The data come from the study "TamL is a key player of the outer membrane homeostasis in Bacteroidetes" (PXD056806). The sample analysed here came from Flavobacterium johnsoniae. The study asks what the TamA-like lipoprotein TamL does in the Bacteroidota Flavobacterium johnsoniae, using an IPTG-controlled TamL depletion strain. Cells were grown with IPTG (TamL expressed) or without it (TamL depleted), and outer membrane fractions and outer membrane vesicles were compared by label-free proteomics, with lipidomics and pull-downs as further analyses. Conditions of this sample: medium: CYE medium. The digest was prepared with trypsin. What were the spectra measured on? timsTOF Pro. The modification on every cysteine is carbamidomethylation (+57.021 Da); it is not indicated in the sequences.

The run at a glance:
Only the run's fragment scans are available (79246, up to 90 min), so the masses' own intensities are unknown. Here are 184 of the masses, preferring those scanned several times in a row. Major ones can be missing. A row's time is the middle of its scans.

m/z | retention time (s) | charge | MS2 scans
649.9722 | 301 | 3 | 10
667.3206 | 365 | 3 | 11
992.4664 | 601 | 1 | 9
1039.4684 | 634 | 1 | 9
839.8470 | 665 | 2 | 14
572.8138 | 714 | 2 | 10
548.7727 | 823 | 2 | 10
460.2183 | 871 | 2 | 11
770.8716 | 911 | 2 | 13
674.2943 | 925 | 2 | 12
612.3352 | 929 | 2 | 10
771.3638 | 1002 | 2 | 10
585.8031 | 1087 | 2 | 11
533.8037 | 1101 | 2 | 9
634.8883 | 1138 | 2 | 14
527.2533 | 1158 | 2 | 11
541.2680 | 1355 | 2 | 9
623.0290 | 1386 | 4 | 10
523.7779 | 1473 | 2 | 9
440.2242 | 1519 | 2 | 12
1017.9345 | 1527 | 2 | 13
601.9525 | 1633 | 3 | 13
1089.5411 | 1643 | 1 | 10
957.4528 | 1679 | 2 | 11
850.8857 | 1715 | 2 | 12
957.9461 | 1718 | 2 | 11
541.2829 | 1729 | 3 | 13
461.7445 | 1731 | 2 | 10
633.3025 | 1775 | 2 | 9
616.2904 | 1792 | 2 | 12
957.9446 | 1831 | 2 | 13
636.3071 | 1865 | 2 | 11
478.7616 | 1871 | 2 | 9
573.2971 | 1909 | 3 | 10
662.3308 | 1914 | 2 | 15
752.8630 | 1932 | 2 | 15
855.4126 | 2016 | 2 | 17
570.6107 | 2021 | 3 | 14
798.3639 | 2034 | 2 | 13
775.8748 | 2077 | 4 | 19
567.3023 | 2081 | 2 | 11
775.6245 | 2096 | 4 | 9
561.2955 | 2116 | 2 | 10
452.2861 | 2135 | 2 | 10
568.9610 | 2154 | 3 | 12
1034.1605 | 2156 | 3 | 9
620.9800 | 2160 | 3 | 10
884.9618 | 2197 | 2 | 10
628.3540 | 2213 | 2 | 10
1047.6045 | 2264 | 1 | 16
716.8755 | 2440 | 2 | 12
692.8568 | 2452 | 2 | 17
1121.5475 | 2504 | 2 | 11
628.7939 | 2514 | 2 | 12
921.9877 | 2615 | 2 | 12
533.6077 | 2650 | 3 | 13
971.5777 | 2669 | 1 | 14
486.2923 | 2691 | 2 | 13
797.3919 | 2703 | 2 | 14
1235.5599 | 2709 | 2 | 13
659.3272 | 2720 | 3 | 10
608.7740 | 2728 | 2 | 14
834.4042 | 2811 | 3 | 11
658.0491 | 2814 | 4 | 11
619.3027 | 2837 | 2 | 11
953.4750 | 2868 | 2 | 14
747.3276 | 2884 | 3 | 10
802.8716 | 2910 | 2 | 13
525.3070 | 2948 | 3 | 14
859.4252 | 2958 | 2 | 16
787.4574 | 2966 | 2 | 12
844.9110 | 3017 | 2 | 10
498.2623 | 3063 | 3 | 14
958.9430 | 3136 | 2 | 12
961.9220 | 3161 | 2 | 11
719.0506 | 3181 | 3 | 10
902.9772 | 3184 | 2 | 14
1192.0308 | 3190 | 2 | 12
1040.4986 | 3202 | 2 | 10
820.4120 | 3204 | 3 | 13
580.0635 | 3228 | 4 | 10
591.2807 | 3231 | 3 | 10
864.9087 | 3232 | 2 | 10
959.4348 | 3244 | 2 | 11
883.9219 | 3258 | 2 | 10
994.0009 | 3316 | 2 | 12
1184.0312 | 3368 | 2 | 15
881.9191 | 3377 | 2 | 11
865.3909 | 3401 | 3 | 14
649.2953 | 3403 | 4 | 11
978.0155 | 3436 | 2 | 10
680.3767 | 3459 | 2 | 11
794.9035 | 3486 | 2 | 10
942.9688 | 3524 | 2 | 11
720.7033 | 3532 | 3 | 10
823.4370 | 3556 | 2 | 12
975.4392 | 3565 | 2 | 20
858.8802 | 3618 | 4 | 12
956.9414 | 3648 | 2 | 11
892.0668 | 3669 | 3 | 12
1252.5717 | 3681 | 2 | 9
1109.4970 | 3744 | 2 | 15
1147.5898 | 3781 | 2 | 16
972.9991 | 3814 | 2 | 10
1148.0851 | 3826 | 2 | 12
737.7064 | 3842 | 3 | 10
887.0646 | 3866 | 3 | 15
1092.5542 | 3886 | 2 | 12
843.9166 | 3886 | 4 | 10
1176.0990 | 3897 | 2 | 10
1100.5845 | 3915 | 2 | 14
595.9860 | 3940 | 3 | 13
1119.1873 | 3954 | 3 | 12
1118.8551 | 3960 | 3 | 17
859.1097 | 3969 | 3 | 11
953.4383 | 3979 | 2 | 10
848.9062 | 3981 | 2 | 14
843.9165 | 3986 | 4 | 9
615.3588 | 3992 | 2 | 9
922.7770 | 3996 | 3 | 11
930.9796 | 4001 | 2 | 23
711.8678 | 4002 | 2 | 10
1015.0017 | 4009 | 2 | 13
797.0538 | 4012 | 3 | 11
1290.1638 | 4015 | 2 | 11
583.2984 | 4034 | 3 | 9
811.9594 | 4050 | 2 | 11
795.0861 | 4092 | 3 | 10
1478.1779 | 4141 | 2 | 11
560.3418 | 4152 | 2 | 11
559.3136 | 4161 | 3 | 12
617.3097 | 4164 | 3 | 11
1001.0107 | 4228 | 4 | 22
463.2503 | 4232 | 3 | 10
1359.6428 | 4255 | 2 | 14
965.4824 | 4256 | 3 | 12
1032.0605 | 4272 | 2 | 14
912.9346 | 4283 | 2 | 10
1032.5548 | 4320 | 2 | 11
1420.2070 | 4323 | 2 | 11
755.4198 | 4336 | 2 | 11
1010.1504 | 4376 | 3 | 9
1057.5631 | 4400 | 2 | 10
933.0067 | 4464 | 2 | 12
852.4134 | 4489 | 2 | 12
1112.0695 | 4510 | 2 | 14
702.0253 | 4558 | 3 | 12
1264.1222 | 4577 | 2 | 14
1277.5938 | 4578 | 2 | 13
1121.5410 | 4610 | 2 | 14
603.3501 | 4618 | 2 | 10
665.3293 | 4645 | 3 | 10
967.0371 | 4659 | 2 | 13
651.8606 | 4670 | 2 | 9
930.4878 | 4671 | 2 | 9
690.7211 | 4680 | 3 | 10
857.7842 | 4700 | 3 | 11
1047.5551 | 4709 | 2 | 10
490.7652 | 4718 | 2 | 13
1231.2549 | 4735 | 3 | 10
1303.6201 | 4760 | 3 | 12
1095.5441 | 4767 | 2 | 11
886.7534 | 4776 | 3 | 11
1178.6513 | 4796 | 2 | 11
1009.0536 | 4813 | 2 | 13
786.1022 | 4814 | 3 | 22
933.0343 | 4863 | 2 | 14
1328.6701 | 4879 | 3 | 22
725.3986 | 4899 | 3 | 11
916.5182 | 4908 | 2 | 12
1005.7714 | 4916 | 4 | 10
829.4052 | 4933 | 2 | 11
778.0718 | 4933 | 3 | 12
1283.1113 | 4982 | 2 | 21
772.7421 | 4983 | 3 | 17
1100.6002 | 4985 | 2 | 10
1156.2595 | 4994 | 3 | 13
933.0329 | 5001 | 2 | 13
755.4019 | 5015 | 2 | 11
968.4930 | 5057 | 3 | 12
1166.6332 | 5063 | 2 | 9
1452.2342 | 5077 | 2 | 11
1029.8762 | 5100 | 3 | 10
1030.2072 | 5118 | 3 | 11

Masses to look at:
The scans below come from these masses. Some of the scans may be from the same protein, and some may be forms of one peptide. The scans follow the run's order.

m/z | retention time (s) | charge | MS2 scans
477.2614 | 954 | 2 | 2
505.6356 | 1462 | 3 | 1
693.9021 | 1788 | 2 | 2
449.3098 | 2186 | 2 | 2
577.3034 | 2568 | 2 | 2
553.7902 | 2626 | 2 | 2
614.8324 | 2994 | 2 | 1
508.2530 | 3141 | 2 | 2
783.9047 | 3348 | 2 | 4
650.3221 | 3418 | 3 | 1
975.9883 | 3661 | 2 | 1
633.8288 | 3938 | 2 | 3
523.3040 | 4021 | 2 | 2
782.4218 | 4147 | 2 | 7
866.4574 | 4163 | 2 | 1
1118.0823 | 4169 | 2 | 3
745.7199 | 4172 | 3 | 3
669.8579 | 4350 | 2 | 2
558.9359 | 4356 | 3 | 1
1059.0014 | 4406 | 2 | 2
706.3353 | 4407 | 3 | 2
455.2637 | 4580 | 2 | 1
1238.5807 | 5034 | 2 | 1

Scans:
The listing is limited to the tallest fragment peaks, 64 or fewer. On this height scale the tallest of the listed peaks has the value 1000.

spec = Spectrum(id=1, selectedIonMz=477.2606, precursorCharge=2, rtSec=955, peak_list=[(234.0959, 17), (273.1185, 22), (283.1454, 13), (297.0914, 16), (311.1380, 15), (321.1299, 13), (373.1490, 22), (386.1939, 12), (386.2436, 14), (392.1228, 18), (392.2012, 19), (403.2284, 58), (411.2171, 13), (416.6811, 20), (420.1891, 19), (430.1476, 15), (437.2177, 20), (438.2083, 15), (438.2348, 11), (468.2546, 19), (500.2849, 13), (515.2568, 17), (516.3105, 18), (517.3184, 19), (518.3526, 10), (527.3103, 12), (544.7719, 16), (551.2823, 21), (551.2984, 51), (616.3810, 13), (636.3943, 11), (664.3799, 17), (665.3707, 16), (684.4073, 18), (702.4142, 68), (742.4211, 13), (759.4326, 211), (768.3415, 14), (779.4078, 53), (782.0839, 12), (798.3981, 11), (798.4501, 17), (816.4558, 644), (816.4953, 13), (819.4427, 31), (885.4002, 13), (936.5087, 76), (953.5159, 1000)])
First choice: HGGSVLIDR - 99%
Matched peaks: 234.10 b3-H2O | 273.12 y2-NH3 | 321.13 b4-H2O | 403.23 y3 | 438.21 b5 | 468.25 parent-H2O++ | 516.31 y4 | 551.30 b6 | 664.38 b7 | 684.41 y6-H2O | 702.41 y6 | 759.43 y7 | 779.41 b8 | 798.45 y8-H2O | 816.46 y8 | 953.52 parent

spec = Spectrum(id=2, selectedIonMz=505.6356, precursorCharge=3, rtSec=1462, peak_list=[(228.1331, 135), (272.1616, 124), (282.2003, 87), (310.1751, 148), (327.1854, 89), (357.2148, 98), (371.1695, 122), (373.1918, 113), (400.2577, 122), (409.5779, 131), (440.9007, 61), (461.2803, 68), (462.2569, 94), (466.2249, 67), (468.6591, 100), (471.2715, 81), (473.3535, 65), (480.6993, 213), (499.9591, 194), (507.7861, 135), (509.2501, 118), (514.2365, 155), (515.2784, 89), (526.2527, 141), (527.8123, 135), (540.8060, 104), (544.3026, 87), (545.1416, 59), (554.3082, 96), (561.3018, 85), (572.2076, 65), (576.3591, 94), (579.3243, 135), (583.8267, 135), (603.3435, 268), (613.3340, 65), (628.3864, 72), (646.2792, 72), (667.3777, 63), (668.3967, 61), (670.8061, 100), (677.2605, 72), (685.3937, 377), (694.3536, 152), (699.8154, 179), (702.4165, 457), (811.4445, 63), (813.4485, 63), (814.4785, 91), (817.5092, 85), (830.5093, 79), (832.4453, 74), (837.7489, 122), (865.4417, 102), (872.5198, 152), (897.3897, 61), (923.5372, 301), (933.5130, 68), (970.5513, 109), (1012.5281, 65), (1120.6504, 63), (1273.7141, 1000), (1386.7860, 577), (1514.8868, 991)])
First choice: KIASDKGIQLSQVK - 99%
Matched peaks: 272.16 int. IAS | 357.21 y3-NH3 | 400.26 b4 | 461.28 y4 | 471.27 b9++ | 499.96 parent-NH3+++ | 515.28 b5 | 527.81 b10++ | 685.39 y6-NH3 | 702.42 y6 | 872.52 y8 | 923.54 b9-H2O | 1273.71 y12 | 1386.79 y13 | 1514.89 parent

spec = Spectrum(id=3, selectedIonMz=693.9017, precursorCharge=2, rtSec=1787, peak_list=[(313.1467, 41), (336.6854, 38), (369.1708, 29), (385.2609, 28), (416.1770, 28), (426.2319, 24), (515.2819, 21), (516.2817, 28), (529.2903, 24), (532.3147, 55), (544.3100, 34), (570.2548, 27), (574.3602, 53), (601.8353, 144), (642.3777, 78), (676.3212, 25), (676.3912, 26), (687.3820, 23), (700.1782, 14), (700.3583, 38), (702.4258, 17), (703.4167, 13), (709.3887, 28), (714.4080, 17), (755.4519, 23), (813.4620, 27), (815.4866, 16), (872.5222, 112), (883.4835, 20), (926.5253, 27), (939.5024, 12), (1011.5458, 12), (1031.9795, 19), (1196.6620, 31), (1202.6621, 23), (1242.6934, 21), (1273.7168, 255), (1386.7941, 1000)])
Relative to scan 2, the neutral mass is about 128.10 Da lighter. Recurring here: that scan's y6, y8 and y12.
First choice: IASDKGIQLSQVK - 99%
Matched peaks: 369.17 b4-H2O | 515.28 b5 | 574.36 y5 | 601.84 y11++ | 702.43 y6 | 813.46 b8 | 815.49 y7 | 872.52 y8 | 926.53 b9 | 1202.66 y11 | 1273.72 y12 | 1386.79 parent

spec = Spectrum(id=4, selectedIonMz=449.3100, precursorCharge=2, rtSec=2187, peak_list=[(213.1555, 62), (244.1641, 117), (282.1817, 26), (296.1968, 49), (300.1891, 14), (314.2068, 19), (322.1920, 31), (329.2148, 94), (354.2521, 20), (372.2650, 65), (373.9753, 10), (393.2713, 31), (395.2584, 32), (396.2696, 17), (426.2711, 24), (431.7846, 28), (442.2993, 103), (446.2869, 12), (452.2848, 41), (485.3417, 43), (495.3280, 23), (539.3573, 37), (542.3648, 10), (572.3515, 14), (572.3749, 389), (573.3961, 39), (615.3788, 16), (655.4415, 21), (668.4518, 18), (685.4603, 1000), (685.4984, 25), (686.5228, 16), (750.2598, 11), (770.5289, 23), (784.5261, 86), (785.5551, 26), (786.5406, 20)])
First choice: LVLSIKPK - 99%
Matched peaks: 213.16 b2 | 244.16 y2 | 282.18 int. VLS-H2O | 296.20 int. LSI-H2O | 300.19 int. VLS | 314.21 int. LSI | 329.21 int. SIK | 372.27 y3 | 395.26 b4-H2O | 426.27 int. SIKP | 442.30 int. LSIK | 485.34 y4 | 572.37 y5 | 685.46 y6 | 784.53 y7

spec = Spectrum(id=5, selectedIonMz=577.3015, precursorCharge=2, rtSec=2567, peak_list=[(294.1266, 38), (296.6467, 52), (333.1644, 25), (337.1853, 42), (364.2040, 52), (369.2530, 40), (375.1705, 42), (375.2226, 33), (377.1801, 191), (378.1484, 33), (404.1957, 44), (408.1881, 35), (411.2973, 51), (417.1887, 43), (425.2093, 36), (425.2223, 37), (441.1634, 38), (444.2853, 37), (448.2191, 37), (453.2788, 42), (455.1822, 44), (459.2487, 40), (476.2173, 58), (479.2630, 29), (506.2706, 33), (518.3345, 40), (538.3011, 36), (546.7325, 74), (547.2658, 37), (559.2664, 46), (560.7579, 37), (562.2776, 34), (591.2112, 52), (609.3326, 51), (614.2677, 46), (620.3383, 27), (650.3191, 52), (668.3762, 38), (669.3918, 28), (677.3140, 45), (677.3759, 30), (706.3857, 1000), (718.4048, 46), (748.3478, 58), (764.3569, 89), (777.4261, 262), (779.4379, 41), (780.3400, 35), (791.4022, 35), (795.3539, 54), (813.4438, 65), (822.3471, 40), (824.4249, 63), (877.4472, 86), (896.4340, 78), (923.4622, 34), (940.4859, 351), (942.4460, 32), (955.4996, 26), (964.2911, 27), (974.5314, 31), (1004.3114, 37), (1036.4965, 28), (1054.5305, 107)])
First choice: VNYAPAISYR - 99%
Matched peaks: 377.18 b3 | 408.19 y3-NH3 | 425.21 y3 | 448.22 b4 | 538.30 y4 | 609.33 y5 | 706.39 y6 | 777.43 y7 | 923.46 y8-NH3 | 940.49 y8 | 1054.53 y9

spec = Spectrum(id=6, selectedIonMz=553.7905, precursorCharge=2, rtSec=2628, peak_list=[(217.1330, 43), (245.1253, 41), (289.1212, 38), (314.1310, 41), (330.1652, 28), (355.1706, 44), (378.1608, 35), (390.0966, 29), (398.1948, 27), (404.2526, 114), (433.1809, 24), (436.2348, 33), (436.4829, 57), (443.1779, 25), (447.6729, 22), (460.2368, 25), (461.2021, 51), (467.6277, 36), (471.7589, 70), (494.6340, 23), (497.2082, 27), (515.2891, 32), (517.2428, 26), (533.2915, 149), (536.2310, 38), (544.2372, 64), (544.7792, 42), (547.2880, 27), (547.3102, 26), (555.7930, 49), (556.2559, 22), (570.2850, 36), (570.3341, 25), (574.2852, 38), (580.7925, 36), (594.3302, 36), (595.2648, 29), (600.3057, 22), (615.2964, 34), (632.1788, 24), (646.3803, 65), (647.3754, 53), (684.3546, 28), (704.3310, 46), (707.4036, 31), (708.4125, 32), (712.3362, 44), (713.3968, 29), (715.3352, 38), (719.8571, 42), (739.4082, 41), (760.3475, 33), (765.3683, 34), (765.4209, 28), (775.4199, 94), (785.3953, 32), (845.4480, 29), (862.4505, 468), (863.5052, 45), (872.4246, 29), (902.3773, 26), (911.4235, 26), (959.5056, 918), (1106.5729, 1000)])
First choice: FPSEIEGVTK - 99%
Matched peaks: 217.13 a2 | 245.13 b2 | 330.17 int. SEI | 404.25 y4 | 461.20 b4 | 515.29 y5-H2O | 533.29 y5 | 544.78 parent-H2O++ | 574.29 b5 | 646.38 y6 | 760.35 b7 | 775.42 y7 | 862.45 y8 | 959.51 y9 | 1106.57 parent

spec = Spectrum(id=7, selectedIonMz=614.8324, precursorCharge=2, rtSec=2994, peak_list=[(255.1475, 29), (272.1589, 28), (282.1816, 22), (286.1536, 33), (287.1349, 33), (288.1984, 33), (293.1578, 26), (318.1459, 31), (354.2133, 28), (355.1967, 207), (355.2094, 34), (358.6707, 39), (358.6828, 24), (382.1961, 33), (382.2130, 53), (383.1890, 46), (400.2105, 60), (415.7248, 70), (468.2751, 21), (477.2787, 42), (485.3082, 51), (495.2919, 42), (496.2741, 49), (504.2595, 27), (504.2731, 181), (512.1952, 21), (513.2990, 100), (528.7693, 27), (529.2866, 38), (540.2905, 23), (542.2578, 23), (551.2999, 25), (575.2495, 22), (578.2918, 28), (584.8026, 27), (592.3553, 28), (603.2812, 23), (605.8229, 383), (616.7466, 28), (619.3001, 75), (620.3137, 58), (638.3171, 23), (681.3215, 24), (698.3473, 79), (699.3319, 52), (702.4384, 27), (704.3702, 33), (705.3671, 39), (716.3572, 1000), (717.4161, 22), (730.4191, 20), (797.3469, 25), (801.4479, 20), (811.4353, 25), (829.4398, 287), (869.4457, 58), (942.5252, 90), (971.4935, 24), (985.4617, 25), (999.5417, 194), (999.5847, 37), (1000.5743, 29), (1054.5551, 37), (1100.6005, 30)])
First choice: AGASIISTYFAK - 90%
Matched peaks: 272.16 int. ASI | 287.13 b4 | 358.68 y6++ | 382.21 b5-H2O | 485.31 a6 | 495.29 b6-H2O | 513.30 b6 | 605.82 parent-H2O++ | 698.35 y6-H2O | 699.33 y6-NH3 | 716.36 y6 | 811.44 y7-H2O | 829.44 y7 | 942.53 y8 | 1100.60 y10

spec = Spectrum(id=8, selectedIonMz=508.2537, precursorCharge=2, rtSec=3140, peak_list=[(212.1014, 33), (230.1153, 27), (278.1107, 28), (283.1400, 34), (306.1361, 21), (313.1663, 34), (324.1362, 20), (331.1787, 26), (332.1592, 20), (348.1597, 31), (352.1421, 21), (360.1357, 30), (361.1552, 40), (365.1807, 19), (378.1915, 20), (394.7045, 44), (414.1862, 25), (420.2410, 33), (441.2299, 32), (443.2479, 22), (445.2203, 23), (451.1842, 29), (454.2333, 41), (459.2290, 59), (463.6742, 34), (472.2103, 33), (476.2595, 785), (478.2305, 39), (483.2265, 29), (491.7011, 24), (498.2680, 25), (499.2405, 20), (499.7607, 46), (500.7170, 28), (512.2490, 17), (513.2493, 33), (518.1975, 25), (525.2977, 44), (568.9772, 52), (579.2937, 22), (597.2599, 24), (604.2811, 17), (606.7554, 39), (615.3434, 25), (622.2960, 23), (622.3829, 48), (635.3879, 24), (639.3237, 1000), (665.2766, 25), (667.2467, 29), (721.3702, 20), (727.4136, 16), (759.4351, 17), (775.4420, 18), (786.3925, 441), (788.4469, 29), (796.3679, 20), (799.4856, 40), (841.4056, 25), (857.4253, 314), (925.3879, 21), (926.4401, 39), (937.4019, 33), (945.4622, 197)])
First choice: ASAFYGPFR - 99%
Matched peaks: 212.10 b3-H2O | 230.12 b3 | 459.23 y4-NH3 | 476.26 y4 | 499.24 parent-H2O++ | 597.26 b6 | 622.30 y5-NH3 | 639.32 y5 | 786.39 y6 | 857.43 y7 | 926.44 y8-H2O

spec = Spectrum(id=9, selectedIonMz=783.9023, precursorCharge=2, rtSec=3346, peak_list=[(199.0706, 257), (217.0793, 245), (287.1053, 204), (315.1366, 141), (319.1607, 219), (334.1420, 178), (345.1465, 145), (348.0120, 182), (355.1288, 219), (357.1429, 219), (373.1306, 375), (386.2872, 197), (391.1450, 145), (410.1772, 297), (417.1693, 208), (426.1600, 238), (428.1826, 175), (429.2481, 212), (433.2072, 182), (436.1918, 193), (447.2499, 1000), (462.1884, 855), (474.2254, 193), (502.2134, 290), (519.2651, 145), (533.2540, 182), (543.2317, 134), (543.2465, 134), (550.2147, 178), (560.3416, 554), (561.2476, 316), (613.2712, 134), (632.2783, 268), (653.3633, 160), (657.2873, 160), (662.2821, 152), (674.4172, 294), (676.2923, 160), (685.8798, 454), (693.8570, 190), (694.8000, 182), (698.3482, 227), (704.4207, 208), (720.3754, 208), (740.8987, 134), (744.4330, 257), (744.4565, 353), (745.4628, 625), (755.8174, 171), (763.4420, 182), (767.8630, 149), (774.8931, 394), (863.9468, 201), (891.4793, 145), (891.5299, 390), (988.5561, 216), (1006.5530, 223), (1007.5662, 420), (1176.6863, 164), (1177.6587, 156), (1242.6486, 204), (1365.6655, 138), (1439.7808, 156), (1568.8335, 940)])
First choice: SSSEAVDFALLKDGK - 99%
Matched peaks: 319.16 y3 | 334.14 int. DFA | 373.13 b4-H2O | 391.15 b4 | 429.25 y4-H2O | 433.21 int. AVDF | 447.25 y4 | 462.19 b5 | 533.25 a6 | 543.25 b6-H2O | 560.34 y5 | 561.25 b6 | 653.36 y12++ | 744.46 y7 | 774.89 parent-H2O++ | 891.53 y8 | 988.56 y9-H2O | 1006.55 y9

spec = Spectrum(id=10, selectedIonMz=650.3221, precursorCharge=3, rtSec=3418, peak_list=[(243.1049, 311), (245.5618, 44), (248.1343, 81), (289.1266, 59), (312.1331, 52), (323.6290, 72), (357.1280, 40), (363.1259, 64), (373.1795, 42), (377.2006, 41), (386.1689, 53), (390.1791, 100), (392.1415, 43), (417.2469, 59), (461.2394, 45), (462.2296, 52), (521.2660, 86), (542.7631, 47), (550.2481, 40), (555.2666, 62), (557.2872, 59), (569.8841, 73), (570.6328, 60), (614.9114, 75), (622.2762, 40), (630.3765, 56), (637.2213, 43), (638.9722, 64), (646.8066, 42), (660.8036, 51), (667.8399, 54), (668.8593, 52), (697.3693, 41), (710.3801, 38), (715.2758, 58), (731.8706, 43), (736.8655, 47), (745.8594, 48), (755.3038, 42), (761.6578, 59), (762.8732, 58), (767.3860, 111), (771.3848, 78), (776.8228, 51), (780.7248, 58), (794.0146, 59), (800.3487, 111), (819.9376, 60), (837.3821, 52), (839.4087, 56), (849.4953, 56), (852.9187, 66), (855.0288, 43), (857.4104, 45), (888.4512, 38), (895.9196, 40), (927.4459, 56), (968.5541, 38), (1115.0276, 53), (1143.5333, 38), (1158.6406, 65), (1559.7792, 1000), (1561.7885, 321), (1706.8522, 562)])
First choice: NQFPQFNENVRDELAK - 90%
Matched peaks: 243.10 b2 | 390.18 b3 | 557.29 y5-H2O | 667.84 y11++ | 731.87 y12++ | 771.38 y13-H2O++ | 857.41 b14-H2O++ | 1559.78 y13 | 1706.85 y14

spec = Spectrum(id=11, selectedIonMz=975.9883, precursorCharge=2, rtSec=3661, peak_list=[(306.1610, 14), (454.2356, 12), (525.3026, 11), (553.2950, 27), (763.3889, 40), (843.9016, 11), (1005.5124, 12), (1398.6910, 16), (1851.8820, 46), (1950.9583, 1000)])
First choice: VPAGEVYTEEIKNSQMR - 90%
Matched peaks: 306.16 y2 | 454.24 b5 | 525.30 a6 | 553.30 b6 | 763.39 y6 | 1005.51 y8 | 1398.69 y11 | 1851.88 y16 | 1950.96 parent

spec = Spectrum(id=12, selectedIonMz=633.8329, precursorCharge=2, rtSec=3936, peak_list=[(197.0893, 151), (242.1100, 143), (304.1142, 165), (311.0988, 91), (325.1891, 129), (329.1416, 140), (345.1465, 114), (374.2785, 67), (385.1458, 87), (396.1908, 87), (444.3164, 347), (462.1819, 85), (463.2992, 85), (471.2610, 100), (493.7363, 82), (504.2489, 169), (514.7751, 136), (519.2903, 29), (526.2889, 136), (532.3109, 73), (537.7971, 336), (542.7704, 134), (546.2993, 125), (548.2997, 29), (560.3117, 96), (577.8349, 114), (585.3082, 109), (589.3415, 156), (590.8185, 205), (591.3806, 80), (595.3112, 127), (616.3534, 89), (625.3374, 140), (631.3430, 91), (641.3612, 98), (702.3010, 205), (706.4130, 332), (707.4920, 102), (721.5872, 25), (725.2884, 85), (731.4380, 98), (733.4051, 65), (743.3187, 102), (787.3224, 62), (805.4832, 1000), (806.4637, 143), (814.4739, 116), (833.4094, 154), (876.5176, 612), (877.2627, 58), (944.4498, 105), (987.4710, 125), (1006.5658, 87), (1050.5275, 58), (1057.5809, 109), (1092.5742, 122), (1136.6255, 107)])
Relative to scan 9, the neutral mass is about 300.14 Da lighter. Recurring here: that scan's b5. Shifted by that mass: that scan's y7 to 444.32 (y4 here), y8 to 591.38 (y5 here), y9 to 706.41 (y6 here).
First choice: SSSEAVDFALLK - 99%
Matched peaks: 304.11 int. SSE | 444.32 y4 | 462.18 b5 | 537.80 y10-H2O++ | 591.38 y5 | 706.41 y6 | 805.48 y7 | 876.52 y8

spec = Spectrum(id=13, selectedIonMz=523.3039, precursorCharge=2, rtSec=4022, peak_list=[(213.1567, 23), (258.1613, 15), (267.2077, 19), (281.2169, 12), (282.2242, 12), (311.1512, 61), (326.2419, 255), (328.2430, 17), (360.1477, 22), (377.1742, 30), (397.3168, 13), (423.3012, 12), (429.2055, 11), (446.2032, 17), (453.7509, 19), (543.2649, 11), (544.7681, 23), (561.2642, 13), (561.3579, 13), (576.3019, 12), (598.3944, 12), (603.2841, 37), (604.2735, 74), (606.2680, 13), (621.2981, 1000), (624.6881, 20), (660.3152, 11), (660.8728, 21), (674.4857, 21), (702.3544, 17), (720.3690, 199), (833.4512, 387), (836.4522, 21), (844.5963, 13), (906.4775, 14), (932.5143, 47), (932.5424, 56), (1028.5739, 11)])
First choice: IVLVPFSDR - 99%
Matched peaks: 213.16 b2 | 311.15 y5++ | 326.24 b3 | 360.15 y3-NH3 | 377.17 y3 | 603.28 y5-H2O | 604.27 y5-NH3 | 621.30 y5 | 702.35 y6-H2O | 720.37 y6 | 833.45 y7 | 932.51 y8

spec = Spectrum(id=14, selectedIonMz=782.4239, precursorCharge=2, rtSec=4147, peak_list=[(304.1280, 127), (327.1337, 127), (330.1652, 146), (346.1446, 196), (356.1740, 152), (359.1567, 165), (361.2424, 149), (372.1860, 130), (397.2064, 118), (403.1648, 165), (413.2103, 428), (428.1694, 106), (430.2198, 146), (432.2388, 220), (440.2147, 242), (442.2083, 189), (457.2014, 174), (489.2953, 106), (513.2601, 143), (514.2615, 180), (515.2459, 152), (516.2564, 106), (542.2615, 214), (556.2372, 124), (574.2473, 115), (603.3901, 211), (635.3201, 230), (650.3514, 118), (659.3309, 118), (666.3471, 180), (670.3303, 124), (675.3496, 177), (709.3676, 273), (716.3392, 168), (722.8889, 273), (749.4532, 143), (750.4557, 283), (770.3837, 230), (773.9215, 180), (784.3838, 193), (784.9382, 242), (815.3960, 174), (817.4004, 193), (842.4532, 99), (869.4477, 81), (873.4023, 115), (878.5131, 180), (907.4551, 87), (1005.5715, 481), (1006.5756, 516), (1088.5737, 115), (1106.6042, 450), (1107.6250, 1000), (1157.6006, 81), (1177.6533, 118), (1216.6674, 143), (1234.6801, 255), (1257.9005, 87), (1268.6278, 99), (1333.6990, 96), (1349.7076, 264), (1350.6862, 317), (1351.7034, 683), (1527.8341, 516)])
First choice: TIDGATGAQFLQTLK - 99%
Matched peaks: 330.17 b3 | 361.24 y3 | 440.21 b5-H2O | 489.30 y4 | 666.35 y13-H2O++ | 675.35 y13++ | 722.89 y14-H2O++ | 749.45 y6 | 773.92 parent-NH3++ | 815.40 b9 | 1005.57 y9 | 1006.58 y9 iso1 | 1106.60 y10 | 1177.65 y11 | 1216.67 y12-H2O | 1234.68 y12 | 1349.71 y13

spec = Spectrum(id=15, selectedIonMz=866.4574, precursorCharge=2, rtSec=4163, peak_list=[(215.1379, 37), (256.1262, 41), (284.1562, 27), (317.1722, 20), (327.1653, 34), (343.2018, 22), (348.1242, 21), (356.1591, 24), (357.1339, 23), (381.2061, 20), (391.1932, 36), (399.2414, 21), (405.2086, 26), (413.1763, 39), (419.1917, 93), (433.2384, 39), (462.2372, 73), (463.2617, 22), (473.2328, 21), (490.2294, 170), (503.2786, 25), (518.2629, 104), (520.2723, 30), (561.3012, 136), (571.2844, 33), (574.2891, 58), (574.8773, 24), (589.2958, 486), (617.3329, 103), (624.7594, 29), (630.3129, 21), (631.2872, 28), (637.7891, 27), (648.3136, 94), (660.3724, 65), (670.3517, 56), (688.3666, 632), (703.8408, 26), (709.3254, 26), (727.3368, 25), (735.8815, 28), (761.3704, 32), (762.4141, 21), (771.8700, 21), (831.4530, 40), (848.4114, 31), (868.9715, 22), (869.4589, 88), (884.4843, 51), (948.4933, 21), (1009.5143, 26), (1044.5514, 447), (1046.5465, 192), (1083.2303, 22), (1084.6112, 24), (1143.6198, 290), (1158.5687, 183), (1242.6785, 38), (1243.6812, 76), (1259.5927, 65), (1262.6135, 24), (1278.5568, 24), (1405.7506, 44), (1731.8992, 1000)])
First choice: APSAYVVPVSINNSWK - 90%
Matched peaks: 256.13 b3 | 327.17 b4 | 419.19 int. PSAY | 462.24 a5 | 490.23 b5 | 518.26 int. PSAYV | 561.30 a6 | 571.28 b6-H2O | 589.30 b6 | 617.33 int. PSAYVV | 631.29 y5-NH3 | 648.31 y5 | 660.37 a7 | 670.35 b7-H2O | 688.37 b7 | 848.41 y7 | 884.48 b9 | 1044.55 y9 | 1084.61 b11 | 1143.62 y10 | 1242.68 y11 | 1405.75 y12 | 1731.90 parent

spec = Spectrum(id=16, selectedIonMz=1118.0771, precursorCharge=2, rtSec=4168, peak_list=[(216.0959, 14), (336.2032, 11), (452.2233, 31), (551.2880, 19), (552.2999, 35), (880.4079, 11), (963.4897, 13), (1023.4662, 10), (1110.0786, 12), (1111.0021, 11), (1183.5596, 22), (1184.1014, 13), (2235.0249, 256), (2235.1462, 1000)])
First choice: NTVHVPVTVYQVSGEYAMIK - 60% / anything else - 40%
Matched peaks: 216.10 b2 | 452.22 b4 | 551.29 b5 | 880.41 y8-H2O | 2235.15 parent

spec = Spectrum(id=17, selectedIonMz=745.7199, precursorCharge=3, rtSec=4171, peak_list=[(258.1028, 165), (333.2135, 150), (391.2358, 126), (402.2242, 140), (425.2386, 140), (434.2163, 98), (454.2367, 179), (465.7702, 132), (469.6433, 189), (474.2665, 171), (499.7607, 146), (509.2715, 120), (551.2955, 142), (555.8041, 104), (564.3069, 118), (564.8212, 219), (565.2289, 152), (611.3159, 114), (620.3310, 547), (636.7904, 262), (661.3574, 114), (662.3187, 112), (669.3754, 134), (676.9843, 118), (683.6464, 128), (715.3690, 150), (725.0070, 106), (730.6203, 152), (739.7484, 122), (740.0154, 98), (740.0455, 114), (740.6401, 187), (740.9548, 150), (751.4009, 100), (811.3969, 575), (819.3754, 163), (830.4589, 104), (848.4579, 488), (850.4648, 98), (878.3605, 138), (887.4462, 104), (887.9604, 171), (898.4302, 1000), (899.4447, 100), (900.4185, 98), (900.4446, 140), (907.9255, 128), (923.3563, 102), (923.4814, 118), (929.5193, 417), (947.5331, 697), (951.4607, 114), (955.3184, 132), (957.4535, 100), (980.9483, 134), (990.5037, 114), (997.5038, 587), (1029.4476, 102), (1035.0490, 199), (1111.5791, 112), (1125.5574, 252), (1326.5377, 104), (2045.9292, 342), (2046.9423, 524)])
First choice: NTVHVPVTVYQVSGEYAMIK - 90%
Matched peaks: 391.24 y3 | 434.22 b4-H2O | 474.27 b9++ | 551.30 b5 | 555.80 b10++ | 611.32 b11-NH3++ | 669.38 b12++ | 740.05 parent-NH3+++ | 811.40 y7 | 830.46 b8-H2O | 848.46 b8 | 887.45 b16++ | 898.43 y8 | 929.52 b9-H2O | 947.53 b9 | 997.50 y9 | 1125.56 y10

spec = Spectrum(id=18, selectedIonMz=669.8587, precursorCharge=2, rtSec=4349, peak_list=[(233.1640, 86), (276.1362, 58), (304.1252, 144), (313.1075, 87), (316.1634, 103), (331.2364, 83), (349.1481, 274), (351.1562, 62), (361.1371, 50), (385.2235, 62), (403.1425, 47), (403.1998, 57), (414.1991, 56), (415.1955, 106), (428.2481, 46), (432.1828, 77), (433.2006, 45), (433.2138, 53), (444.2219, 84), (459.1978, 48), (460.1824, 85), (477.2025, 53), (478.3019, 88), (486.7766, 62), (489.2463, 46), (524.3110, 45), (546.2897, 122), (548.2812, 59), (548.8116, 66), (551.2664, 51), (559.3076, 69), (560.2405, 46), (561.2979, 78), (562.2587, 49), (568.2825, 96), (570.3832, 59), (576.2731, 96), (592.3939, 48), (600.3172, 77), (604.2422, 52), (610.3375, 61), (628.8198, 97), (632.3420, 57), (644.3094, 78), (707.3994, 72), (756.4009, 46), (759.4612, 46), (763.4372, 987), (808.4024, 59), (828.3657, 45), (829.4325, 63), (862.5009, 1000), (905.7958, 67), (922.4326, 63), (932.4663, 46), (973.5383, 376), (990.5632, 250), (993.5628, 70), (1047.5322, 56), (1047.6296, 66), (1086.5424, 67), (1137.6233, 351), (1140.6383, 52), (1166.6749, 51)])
First choice: SNFQVGDIFIAK - 99%
Matched peaks: 331.24 y3 | 349.15 b3 | 459.20 b4-H2O | 460.18 b4-NH3 | 477.20 b4 | 478.30 y4 | 486.78 y9-H2O++ | 489.25 int. NFQV | 548.28 a5 | 576.27 b5 | 763.44 y7 | 862.50 y8 | 973.54 y9-NH3 | 990.56 y9 | 1137.62 y10

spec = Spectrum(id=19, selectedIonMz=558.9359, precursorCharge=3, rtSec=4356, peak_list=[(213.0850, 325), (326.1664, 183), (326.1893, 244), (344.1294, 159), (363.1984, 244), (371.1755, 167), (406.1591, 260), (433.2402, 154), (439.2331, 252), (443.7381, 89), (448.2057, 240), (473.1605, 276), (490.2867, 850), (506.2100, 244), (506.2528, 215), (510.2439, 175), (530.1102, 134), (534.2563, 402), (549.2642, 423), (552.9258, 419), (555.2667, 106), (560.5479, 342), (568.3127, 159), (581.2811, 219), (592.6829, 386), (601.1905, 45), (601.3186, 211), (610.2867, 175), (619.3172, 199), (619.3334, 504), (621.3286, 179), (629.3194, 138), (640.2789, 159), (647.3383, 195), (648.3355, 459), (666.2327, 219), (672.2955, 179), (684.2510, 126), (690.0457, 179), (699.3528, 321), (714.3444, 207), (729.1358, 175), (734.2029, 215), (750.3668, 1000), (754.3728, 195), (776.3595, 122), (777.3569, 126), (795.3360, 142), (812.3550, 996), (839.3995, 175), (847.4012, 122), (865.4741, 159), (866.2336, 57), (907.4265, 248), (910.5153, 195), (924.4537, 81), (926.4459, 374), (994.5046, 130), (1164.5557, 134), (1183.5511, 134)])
First choice: DYKFEELMEITEK - 90%
Matched peaks: 406.16 int. FEE | 439.23 int. YKF | 490.29 y4 | 534.26 int. KFEE | 552.93 parent-H2O+++ | 601.32 y5-H2O | 619.33 y5 | 750.37 y6 | 812.36 b6 | 907.43 b7-H2O

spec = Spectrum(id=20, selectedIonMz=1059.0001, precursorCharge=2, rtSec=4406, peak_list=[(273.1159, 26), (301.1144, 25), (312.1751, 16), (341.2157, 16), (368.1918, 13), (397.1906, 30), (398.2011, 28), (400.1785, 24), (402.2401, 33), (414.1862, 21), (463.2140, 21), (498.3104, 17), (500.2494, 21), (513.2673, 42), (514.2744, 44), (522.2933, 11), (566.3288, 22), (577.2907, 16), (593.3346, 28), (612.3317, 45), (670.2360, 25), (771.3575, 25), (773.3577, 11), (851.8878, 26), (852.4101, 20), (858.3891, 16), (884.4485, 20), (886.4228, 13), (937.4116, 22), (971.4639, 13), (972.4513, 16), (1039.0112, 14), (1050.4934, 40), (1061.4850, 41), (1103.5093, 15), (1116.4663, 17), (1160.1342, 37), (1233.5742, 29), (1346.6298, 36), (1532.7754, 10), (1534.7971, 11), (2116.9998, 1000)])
First choice: N[Deamidated]GQIVVGNTMMLSLACDHR - 90% / NGQ[Deamidated]IVVGNTMMLSLACDHR - 5%
Too few site-determining ions to place the modification firmly.
Matched peaks (best match): 273.12 a3 | 301.11 b3 | 312.18 y2 | 513.27 b5 | 612.33 b6 | 771.36 y6 | 852.41 y15++ | 858.39 y7 | 884.45 b9 | 971.46 y8 | 1050.49 parent-NH3++ | 1233.57 y10 | 1346.63 b13 | 2117.00 parent

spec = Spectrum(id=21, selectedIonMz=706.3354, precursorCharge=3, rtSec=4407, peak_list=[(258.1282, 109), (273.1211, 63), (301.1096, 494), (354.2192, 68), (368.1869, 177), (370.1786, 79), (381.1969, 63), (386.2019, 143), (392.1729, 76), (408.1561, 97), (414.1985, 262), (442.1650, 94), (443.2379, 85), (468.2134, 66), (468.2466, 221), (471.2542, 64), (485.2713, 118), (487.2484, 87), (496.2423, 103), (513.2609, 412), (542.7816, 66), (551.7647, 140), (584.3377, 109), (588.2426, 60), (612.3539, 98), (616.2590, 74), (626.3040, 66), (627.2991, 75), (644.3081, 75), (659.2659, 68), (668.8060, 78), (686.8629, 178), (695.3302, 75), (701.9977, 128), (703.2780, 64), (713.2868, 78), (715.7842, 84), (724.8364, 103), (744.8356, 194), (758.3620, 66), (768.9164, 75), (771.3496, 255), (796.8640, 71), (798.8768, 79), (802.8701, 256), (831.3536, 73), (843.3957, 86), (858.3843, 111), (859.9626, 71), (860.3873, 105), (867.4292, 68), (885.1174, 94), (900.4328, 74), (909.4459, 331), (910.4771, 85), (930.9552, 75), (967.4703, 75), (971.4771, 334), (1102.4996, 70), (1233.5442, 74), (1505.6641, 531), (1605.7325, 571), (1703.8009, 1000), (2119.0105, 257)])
The same neutral mass as scan 20, at another charge and at about the same time. The peaks in common include scan 20's b3, b5, y6, y7 and y8.
First choice: N[Deamidated]GQIVVGNTMMLSLACDHR - 70% / NGQ[Deamidated]IVVGNTMMLSLACDHR - 25%
Too few site-determining ions to place the modification firmly.
Matched peaks (best match): 273.12 a3 | 301.11 b3 | 386.20 a4 | 414.20 b4 | 485.27 a5 | 496.24 b5-NH3 | 513.26 b5 | 551.76 y9++ | 724.84 y12++ | 744.84 y13-NH3++ | 771.35 y6 | 802.87 y14++ | 843.40 y15-H2O++ | 858.38 y7 | 867.43 b9-NH3 | 900.43 y16-NH3++ | 971.48 y8 | 1102.50 y9 | 1233.54 y10 | 1505.66 y13 | 1703.80 y15

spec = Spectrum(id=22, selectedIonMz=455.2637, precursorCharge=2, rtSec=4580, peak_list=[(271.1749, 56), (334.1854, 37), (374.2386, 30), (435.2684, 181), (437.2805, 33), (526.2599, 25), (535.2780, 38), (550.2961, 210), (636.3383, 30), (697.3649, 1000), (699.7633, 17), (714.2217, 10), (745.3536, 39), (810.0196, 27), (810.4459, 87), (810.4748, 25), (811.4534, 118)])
First choice: VLFDFLR - 99%
Matched peaks: 271.17 y2-NH3 | 435.27 y3 | 550.30 y4 | 697.36 y5 | 810.45 y6

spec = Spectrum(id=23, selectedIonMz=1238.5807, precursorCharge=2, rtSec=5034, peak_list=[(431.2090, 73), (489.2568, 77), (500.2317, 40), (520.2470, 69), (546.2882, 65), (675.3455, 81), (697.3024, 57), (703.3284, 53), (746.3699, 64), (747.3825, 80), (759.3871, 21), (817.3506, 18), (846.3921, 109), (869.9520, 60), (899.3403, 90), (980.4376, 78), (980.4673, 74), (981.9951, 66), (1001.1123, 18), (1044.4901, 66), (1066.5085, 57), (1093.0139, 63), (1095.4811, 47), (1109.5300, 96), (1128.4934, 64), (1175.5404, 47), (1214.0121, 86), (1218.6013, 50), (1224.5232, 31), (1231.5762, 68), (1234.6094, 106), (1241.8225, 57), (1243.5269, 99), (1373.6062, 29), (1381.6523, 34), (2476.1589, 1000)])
First choice: ETSLSPSDFMFPMFIAEGENVK - 90%
Matched peaks: 431.21 b4 | 500.23 b5-H2O | 546.29 y5 | 746.37 y7 | 817.35 b8 | 1095.48 b10 | 1224.52 b11-H2O | 1234.61 y11

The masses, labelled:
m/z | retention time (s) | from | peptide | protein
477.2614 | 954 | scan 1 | HGGSVLIDR | Phospholipid/glycerol acyltransferase (A5FLB1)
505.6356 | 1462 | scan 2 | KIASDKGIQLSQVK | Dihydrolipoamide acetyltransferase component of pyruvate dehydrogenase complex (A5FJN7)
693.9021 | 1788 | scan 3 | IASDKGIQLSQVK | Dihydrolipoamide acetyltransferase component of pyruvate dehydrogenase complex (A5FJN7)
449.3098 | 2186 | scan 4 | LVLSIKPK | Ribonuclease G (A0A1M5GG77)
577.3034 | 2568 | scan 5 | VNYAPAISYR | Butirosin biosynthesis protein H, N-terminal (A0A1M6PZD4)
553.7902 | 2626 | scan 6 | FPSEIEGVTK | Hypothetical lipoprotein (A5FDK5)
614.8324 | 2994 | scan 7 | AGASIISTYFAK | a variant or close relative of Delta-aminolevulinic acid dehydratase (A0A1M5RFL4)
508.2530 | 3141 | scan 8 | ASAFYGPFR | Delta-aminolevulinic acid dehydratase (A0A1M5RFL4)
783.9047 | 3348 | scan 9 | SSSEAVDFALLKDGK | Ribonuclease G (A0A1M5GG77)
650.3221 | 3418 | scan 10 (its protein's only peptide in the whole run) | NQFPQFNENVRDELAK | Beta-carotene 15,15'-monooxygenase (A0A1M5GF99) (rests on one peptide)
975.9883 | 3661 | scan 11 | VPAGEVYTEEIKNSQMR | Dihydrolipoamide acetyltransferase component of pyruvate dehydrogenase complex (A5FJN7)
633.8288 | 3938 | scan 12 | SSSEAVDFALLK | Ribonuclease G (A0A1M5GG77)
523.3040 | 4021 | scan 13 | IVLVPFSDR | Ribonuclease G (A0A1M5GG77)
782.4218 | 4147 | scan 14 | TIDGATGAQFLQTLK | Dihydrolipoamide acetyltransferase component of pyruvate dehydrogenase complex (A5FJN7)
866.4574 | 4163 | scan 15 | APSAYVVPVSINNSWK | Phospholipid/glycerol acyltransferase (A5FLB1)
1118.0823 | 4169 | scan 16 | NTVHVPVTVYQVSGEYAMIK (uncertain) | Delta-aminolevulinic acid dehydratase (A0A1M5RFL4), if the peptide is right
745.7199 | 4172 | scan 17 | NTVHVPVTVYQVSGEYAMIK | Delta-aminolevulinic acid dehydratase (A0A1M5RFL4)
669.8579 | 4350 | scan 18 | SNFQVGDIFIAK | Ribonuclease G (A0A1M5GG77)
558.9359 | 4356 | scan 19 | DYKFEELMEITEK | Phospholipid/glycerol acyltransferase (A5FLB1)
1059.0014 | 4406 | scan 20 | N[Deamidated]GQIVVGNTMMLSLACDHR (site uncertain) | Dihydrolipoamide acetyltransferase component of pyruvate dehydrogenase complex (A5FJN7)
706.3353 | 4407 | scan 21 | N[Deamidated]GQIVVGNTMMLSLACDHR (site uncertain) | Dihydrolipoamide acetyltransferase component of pyruvate dehydrogenase complex (A5FJN7)
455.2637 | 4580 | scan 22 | VLFDFLR | Ribonuclease G (A0A1M5GG77)
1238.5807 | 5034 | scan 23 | ETSLSPSDFMFPMFIAEGENVK | Delta-aminolevulinic acid dehydratase (A0A1M5RFL4)

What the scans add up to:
- Scans 1, 15 and 19: 3 peptides of Phospholipid/glycerol acyltransferase (Fjoh_0969, A5FLB1). These scans cover residues 121-129, 182-197 and 224-236 of its 248 residues.
- Scans 2, 3, 11, 14, 20 and 21: 5 peptides of Dihydrolipoamide acetyltransferase component of pyruvate dehydrogenase complex (Fjoh_1552, A5FJN7). These scans cover residues 257-270, 315-331 and 501-534 of its 545 residues.
- Scans 4, 9, 12, 13, 18 and 22: 6 peptides of Ribonuclease G (SAMN05444388_101402, A0A1M5GG77). These scans cover residues 38-52, 63-74, 178-186, 205-212 and 409-415 of its 543 residues.
- Scans 7, 8, 17 and 23: 4 peptides of Delta-aminolevulinic acid dehydratase (SAMN05444388_108133, A0A1M5RFL4) or of its close relatives. Scan 16 may belong here too.